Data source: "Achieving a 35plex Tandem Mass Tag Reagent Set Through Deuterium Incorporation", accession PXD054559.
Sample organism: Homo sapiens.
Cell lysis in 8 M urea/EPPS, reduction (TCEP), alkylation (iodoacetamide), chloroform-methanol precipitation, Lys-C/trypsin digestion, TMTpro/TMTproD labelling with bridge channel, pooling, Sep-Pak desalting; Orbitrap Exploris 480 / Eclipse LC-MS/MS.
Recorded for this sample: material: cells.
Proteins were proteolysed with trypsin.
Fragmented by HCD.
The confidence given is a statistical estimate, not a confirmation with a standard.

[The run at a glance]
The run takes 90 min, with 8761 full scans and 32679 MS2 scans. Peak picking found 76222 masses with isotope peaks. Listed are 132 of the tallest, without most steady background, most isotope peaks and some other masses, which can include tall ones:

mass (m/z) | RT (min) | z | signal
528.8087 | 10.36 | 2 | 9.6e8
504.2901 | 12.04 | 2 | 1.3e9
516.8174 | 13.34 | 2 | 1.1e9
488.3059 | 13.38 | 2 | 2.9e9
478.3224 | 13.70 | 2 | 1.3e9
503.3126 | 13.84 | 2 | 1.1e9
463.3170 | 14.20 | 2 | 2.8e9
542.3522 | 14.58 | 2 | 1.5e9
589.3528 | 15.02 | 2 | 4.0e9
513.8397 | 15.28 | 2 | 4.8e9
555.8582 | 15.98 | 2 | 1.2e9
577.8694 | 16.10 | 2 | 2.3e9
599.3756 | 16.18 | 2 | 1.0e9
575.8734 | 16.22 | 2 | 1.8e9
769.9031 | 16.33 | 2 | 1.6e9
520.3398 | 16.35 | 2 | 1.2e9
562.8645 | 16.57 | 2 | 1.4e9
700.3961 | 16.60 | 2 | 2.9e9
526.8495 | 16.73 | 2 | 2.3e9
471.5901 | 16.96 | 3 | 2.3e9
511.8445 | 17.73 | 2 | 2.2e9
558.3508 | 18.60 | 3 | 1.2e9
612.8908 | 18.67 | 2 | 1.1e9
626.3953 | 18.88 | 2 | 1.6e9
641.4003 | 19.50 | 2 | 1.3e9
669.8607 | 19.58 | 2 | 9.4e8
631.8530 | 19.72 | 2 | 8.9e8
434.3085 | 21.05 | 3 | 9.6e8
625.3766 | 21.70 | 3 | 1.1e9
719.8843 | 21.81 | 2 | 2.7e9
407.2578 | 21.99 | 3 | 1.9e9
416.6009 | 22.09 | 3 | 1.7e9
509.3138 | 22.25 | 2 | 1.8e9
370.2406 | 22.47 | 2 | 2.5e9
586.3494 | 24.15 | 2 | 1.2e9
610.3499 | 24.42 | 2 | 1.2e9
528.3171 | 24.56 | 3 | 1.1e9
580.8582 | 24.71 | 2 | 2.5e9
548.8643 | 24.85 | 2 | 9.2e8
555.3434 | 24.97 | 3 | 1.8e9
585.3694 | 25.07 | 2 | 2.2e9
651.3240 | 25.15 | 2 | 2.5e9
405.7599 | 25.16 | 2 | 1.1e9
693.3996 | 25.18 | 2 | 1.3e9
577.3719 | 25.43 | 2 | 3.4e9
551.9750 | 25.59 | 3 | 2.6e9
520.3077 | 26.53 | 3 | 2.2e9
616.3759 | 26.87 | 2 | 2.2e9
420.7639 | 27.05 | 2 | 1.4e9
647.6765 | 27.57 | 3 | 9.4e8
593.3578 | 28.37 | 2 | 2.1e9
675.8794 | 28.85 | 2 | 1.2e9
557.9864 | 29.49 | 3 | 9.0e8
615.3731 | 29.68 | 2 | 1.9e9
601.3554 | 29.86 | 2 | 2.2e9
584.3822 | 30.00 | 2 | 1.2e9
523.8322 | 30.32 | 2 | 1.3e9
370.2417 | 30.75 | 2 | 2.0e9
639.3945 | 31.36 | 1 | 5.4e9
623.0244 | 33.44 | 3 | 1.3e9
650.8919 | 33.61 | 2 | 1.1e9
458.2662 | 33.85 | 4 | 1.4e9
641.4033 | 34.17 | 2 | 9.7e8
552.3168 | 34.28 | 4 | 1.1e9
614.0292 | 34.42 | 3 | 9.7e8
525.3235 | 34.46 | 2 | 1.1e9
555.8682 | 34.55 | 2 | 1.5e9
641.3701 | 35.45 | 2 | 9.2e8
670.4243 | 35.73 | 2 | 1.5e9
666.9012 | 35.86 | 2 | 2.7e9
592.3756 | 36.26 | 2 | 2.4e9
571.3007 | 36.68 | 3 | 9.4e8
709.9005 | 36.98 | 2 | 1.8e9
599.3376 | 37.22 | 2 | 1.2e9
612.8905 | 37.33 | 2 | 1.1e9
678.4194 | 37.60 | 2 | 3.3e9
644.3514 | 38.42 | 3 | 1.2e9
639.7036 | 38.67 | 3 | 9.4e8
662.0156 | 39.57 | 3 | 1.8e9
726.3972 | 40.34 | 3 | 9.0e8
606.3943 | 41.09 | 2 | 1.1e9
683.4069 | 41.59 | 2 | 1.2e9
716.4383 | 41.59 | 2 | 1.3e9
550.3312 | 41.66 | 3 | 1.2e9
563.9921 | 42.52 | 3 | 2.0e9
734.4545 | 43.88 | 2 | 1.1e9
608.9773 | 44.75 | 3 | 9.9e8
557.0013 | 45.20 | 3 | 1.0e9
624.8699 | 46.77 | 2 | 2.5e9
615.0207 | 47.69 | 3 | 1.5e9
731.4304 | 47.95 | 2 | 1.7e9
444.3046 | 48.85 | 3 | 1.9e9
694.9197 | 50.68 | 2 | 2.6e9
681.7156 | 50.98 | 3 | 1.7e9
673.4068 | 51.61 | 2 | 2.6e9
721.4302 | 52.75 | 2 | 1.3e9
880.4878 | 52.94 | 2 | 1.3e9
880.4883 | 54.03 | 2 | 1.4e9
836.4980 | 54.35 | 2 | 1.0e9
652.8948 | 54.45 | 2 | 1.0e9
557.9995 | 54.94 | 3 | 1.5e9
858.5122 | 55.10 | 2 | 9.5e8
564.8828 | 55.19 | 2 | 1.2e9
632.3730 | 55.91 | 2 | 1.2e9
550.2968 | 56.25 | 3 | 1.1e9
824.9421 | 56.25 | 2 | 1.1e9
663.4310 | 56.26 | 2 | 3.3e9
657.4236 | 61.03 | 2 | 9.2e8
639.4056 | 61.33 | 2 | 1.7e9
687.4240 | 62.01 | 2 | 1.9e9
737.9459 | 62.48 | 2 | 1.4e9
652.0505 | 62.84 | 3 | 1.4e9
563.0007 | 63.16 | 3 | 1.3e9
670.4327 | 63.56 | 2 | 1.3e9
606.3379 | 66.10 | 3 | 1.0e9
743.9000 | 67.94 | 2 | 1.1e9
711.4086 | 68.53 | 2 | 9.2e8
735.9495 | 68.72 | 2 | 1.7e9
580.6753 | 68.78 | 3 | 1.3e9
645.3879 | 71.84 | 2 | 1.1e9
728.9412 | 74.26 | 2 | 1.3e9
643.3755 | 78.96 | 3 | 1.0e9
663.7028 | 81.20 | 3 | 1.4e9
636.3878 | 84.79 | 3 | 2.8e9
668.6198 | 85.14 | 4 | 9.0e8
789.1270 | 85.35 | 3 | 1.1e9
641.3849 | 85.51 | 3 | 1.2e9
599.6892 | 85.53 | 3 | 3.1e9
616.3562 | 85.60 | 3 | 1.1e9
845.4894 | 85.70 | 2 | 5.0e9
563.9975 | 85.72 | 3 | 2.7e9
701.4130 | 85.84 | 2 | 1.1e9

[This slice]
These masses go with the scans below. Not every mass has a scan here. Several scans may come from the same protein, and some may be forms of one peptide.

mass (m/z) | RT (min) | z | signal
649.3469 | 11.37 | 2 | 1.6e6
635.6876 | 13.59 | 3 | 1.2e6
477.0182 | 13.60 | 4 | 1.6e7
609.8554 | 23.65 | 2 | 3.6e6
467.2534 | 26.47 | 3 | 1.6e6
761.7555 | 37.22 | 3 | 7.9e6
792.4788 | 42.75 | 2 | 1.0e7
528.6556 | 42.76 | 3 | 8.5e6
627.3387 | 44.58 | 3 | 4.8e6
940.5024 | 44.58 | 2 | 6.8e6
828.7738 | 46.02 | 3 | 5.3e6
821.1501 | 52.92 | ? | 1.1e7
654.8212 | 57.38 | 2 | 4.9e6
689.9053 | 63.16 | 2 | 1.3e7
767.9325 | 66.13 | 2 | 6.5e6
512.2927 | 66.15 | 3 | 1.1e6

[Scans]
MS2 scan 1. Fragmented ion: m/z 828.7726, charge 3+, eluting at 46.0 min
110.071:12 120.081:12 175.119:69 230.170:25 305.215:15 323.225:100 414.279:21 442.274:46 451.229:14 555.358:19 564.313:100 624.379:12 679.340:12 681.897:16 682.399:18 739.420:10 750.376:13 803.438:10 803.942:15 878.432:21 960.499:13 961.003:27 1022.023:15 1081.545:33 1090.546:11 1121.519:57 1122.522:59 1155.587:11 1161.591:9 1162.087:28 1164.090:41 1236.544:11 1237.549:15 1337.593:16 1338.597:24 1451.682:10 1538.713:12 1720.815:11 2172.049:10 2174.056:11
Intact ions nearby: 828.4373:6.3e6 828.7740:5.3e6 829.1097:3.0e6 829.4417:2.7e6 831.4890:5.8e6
Annotation:
175.119 → y1
451.229 → y3
564.313 → y4
679.340 → y5
750.376 → y6
878.432 → y7
1121.519 → y9
1236.544 → y10
1337.593 → y11
1155.587 → b20++
110.071 → Imm-H
120.081 → Imm-F
1122.522 → y9 13C
1237.549 → y10 13C
1338.597 → y11 13C
Call: LVIQRHLSSLTDNEQADIFER
Certainty: probable, 90%
From: TBC1 domain family member 4 (TBC1D4, O60343)

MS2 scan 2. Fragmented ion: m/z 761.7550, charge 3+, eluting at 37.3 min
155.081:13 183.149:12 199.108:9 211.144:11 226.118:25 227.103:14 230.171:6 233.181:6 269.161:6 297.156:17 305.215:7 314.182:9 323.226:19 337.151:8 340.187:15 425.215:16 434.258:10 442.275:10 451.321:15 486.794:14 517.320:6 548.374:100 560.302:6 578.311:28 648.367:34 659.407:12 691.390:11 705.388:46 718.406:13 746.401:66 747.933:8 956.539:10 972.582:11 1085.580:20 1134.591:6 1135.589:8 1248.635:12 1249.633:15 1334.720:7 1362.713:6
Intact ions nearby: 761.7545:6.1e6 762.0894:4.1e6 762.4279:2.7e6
Annotation:
451.321 → y1
548.374 → y2
972.582 → y7
486.794 → y7++
434.258 → b1
578.311 → b3
746.401 → b5
956.539 → b7
1085.580 → b8
659.407 → y3-NH3
560.302 → b3-H2O
718.406 → a5
155.081 → PG internal
183.149 → PL-CO internal
199.108 → EP-CO internal
211.144 → PL internal
226.118 → QP internal
227.103 → EP internal
297.156 → AQP internal
340.187 → PLE internal
425.215 → PGAAQ internal
305.215 → intact tag
Call: [TMTpro]-EGSPAPLEPEPGAAQPK[TMTpro]
Certainty: confident, 99%
From: Forkhead box protein K2 (FOXK2, Q01167)

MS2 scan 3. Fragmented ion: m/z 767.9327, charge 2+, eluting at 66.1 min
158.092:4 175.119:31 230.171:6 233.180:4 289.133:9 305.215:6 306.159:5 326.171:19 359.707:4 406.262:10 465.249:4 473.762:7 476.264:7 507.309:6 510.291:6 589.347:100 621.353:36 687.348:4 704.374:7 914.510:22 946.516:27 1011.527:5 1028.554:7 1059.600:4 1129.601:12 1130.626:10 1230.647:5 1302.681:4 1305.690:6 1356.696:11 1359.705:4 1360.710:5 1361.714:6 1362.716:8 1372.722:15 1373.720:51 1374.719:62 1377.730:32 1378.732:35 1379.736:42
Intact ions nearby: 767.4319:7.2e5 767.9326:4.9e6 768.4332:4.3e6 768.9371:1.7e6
Annotation:
175.119 → y1
306.159 → y2
476.264 → y4
589.347 → y5
704.374 → y6
914.510 → y8
1028.554 → y9
1129.601 → y10
406.262 → b1
507.309 → b2
621.353 → b3
946.516 → b6
1059.600 → b7
1130.626 → b8
158.092 → y1-NH3
289.133 → y2-NH3
687.348 → y6-NH3
1011.527 → y9-NH3
326.171 → PLD internal
510.291 → PLDLA internal
305.215 → intact tag
Call: [TMTpro]-TTNPLDLAVMR
Certainty: confident, 99%
From: Bromodomain adjacent to zinc finger domain protein 2A (BAZ2A, Q9UIF9)

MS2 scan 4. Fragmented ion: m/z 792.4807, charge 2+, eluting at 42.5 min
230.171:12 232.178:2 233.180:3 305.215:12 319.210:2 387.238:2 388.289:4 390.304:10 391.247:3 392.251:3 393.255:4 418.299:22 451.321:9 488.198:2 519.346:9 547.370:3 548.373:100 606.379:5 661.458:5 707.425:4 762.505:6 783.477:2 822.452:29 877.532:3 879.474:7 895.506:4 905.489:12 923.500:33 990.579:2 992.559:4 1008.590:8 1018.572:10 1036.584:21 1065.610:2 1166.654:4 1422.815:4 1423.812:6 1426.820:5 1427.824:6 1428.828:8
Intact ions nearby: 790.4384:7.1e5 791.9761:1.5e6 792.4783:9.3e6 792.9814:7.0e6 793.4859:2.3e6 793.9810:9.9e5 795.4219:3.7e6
Annotation:
451.321 → y1
548.373 → y2
661.458 → y3
762.505 → y4
877.532 → y5
1065.610 → y7
1166.654 → y8
418.299 → b1
519.346 → b2
606.379 → b3
707.425 → b4
822.452 → b5
923.500 → b6
1036.584 → b7
905.489 → b6-H2O
1018.572 → b7-H2O
390.304 → a1
895.506 → a6
1008.590 → a7
783.477 → parent-H2O++
305.215 → intact tag
Call: [TMTpro]-LTSTDTIPK[TMTpro]
Certainty: confident, 99%
From: Protein 4.1 (EPB41, P11171)

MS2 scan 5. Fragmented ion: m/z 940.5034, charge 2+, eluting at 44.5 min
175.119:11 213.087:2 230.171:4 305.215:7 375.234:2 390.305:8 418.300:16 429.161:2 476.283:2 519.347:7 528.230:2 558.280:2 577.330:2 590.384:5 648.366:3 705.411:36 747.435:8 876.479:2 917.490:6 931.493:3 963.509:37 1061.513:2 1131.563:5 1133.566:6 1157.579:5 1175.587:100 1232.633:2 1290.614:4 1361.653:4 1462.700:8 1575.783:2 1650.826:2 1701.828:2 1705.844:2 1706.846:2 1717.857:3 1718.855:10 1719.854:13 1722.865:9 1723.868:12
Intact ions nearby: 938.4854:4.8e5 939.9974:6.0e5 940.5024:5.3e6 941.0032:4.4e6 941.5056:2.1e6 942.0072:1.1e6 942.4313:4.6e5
Annotation:
175.119 → y1
375.234 → y3
476.283 → y4
577.330 → y5
648.366 → y6
747.435 → y7
876.479 → y8
963.509 → y9
1175.587 → y11
1290.614 → y12
1361.653 → y13
1462.700 → y14
418.300 → b1
519.347 → b2
590.384 → b3
705.411 → b4
917.490 → b6
1133.566 → b8
1232.633 → b9
1061.513 → y10-NH3
1157.579 → y11-H2O
390.305 → a1
931.493 → parent-H2O++
213.087 → DP internal
429.161 → PDSE internal
528.230 → PDSEV internal
305.215 → intact tag
Call: [TMTpro]-LTADPDSEVATTSLR
Certainty: confident, 99%
From: E3 SUMO-protein ligase PIAS3 (PIAS3, Q9Y6X2)

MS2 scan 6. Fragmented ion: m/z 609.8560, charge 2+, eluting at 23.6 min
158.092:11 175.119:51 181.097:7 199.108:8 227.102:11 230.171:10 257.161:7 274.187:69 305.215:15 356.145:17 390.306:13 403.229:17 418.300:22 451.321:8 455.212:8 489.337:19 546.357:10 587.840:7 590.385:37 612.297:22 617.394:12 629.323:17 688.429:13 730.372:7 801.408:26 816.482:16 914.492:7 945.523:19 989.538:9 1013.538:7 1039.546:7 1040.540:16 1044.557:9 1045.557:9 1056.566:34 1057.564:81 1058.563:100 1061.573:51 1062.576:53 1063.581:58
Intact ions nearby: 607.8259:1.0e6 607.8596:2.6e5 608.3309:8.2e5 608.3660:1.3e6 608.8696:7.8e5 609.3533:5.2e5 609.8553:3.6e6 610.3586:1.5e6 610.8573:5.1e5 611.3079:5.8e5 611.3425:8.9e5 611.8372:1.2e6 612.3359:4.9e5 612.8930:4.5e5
Annotation:
175.119 → y1
274.187 → y2
403.229 → y3
629.323 → y5
730.372 → y6
801.408 → y7
418.300 → b1
489.337 → b2
590.385 → b3
816.482 → b5
945.523 → b6
158.092 → y1-NH3
257.161 → y2-NH3
612.297 → y5-NH3
390.306 → a1
356.145 → PEE internal
455.212 → PEEV internal
305.215 → intact tag
Call: [TMTpro]-IATPEEVR
Certainty: confident, 99%
From: Bromodomain adjacent to zinc finger domain protein 2A (BAZ2A, Q9UIF9)

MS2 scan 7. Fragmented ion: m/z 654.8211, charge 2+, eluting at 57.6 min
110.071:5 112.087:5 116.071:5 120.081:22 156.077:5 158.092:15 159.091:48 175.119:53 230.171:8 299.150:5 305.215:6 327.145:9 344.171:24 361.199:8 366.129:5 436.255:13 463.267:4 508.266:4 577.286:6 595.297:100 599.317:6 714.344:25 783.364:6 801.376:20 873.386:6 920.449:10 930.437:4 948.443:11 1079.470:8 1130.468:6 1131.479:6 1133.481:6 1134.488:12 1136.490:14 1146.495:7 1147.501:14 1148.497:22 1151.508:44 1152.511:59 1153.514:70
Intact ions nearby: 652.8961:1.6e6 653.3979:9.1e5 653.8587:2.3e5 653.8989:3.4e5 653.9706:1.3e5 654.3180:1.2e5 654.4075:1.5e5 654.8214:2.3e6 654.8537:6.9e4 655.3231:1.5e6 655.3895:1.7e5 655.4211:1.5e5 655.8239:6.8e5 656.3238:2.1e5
Annotation:
175.119 → y1
361.199 → y2
508.266 → y3
595.297 → y4
873.386 → y6
436.255 → b1
599.317 → b2
714.344 → b3
801.376 → b4
948.443 → b5
158.092 → y1-NH3
344.171 → y2-NH3
577.286 → y4-H2O
783.364 → b4-H2O
930.437 → b5-H2O
920.449 → a5
366.129 → YDS internal
112.087 → Imm-R-NH3
120.081 → Imm-F
159.091 → Imm-W
305.215 → intact tag
Call: [TMTpro]-MYDSFWR
Certainty: confident, 99%
From: Sestrin-1 (SESN1, Q9Y6P5)

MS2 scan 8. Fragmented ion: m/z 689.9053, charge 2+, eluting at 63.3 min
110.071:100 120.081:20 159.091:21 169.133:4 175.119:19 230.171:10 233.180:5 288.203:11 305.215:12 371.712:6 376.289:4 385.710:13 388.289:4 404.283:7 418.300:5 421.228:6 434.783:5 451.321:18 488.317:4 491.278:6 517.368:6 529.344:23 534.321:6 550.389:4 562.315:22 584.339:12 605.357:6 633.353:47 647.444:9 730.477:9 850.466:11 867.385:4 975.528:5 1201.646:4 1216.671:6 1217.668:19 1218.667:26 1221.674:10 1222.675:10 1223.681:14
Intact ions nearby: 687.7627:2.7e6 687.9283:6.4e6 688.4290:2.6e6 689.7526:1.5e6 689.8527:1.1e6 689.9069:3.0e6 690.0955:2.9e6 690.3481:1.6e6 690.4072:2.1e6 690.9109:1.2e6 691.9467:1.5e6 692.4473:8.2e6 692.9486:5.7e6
Annotation:
175.119 → y1
288.203 → y2
529.344 → y4
975.528 → y8
404.283 → b1
517.368 → b2
850.466 → b5
376.289 → a1
305.215 → intact tag
Call: [TMTpro]-VIMSDLQIR
Certainty: confident, 99%
From: Bromodomain adjacent to zinc finger domain protein 2A (BAZ2A, Q9UIF9)

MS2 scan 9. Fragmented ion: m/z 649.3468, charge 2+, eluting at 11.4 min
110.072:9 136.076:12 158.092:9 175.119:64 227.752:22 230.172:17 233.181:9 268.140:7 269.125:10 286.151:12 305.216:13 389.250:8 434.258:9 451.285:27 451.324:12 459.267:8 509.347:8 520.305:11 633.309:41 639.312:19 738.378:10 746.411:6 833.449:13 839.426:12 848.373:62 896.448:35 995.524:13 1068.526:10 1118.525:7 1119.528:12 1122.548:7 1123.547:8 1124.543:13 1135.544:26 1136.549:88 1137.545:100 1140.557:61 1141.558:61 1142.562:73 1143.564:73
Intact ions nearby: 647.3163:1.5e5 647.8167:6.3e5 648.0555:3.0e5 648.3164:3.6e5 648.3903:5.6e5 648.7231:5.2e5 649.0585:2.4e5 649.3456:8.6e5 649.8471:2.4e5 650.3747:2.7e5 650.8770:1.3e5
Annotation:
175.119 → y1
459.267 → y4
746.411 → y7
833.449 → y8
639.312 → b3
738.378 → b4
839.426 → b5
896.448 → b6
995.524 → b7
158.092 → y1-NH3
286.151 → y2-NH3
305.216 → intact tag
Call: [TMTpro]-C[Carbamidomethyl]SSVTGVQR
Certainty: confident, 99%
From: TBC1 domain family member 4 (TBC1D4, O60343)

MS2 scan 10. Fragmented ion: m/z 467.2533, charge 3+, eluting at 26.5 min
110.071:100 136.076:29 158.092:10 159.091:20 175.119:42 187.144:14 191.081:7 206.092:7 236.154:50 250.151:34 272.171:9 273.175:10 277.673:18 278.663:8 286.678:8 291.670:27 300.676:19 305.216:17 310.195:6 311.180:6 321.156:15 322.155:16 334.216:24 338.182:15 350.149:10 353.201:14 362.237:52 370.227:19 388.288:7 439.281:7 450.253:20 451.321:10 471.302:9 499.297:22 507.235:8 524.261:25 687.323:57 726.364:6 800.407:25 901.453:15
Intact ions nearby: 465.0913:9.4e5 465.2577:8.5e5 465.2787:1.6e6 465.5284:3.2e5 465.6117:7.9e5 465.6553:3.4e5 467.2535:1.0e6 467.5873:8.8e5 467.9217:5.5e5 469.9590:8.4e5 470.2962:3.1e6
Annotation:
175.119 → y1
338.182 → y2
524.261 → y3
687.323 → y4
800.407 → y5
901.453 → y6
362.237 → b1
499.297 → b2
250.151 → b2++
300.676 → b3++
158.092 → y1-NH3
321.156 → y2-NH3
507.235 → y3-NH3
291.670 → b3-H2O++
471.302 → a2
322.155 → YW-CO internal
350.149 → YW internal
110.071 → Imm-H
136.076 → Imm-Y
159.091 → Imm-W
305.216 → intact tag
Call: [TMTpro]-GHTLYWYR
Certainty: confident, 99%
From: Connector enhancer of kinase suppressor of ras 1 (CNKSR1, Q969H4)

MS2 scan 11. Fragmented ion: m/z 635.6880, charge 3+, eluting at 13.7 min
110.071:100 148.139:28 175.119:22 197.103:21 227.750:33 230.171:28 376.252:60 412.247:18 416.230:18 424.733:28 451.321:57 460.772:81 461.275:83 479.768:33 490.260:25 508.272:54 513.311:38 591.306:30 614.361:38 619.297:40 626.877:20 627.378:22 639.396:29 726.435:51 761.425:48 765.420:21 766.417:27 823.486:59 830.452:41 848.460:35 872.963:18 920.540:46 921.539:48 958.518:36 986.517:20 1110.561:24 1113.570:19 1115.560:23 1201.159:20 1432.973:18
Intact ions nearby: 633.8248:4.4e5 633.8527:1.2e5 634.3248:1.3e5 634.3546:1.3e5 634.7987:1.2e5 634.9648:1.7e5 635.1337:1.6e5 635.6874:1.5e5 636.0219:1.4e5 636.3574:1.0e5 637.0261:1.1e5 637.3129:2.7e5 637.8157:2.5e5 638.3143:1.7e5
Annotation:
451.321 → y1
639.396 → y3
726.435 → y4
823.486 → y5
412.247 → y5++
920.540 → y6
460.772 → y6++
376.252 → b1
513.311 → b2
614.361 → b3
761.425 → b4
848.460 → b5
424.733 → b5++
830.452 → b5-H2O
110.071 → Imm-H
461.275 → y6++ 13C
921.539 → y6 13C
Call: [TMTpro]-AHTFSHPPSSTK[TMTpro]
Certainty: confident, 99%
From: TBC1 domain family member 4 (TBC1D4, O60343)

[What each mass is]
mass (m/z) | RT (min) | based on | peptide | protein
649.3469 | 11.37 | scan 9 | [TMTpro]-C[Carbamidomethyl]SSVTGVQR | TBC1D4
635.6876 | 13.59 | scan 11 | [TMTpro]-AHTFSHPPSSTK[TMTpro] | TBC1D4
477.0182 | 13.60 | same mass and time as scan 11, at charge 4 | [TMTpro]-AHTFSHPPSSTK[TMTpro] | TBC1D4
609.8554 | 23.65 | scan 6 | [TMTpro]-IATPEEVR | BAZ2A
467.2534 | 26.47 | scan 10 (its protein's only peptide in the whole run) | [TMTpro]-GHTLYWYR | CNKSR1 (rests on one peptide)
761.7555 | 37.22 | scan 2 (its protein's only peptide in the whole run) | [TMTpro]-EGSPAPLEPEPGAAQPK[TMTpro] | FOXK2 (rests on one peptide)
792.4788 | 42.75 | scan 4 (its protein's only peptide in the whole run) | [TMTpro]-LTSTDTIPK[TMTpro] | EPB41 (rests on one peptide)
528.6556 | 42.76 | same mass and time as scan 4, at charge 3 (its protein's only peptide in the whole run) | [TMTpro]-LTSTDTIPK[TMTpro] | EPB41 (rests on one peptide)
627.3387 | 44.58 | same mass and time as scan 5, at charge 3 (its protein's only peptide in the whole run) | [TMTpro]-LTADPDSEVATTSLR | PIAS3 (rests on one peptide)
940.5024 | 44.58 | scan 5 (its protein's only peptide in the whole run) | [TMTpro]-LTADPDSEVATTSLR | PIAS3 (rests on one peptide)
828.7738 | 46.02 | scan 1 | LVIQRHLSSLTDNEQADIFER | TBC1D4
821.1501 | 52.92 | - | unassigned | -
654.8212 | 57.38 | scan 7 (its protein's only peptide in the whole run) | [TMTpro]-MYDSFWR | SESN1 (rests on one peptide)
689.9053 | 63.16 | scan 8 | [TMTpro]-VIMSDLQIR | BAZ2A
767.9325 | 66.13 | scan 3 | [TMTpro]-TTNPLDLAVMR | BAZ2A
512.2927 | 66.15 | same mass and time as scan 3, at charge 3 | [TMTpro]-TTNPLDLAVMR | BAZ2A

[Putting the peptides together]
- Scans 1, 9 and 11: 3 peptides of TBC1 domain family member 4 (TBC1D4, O60343). These scans cover residues 316-324, 478-498 and 640-651 of its 1298 residues.
- Scans 3, 6 and 8: 3 peptides of Bromodomain adjacent to zinc finger domain protein 2A (BAZ2A, Q9UIF9). These scans cover residues 546-553, 1528-1536 and 1579-1589 of its 1905 residues.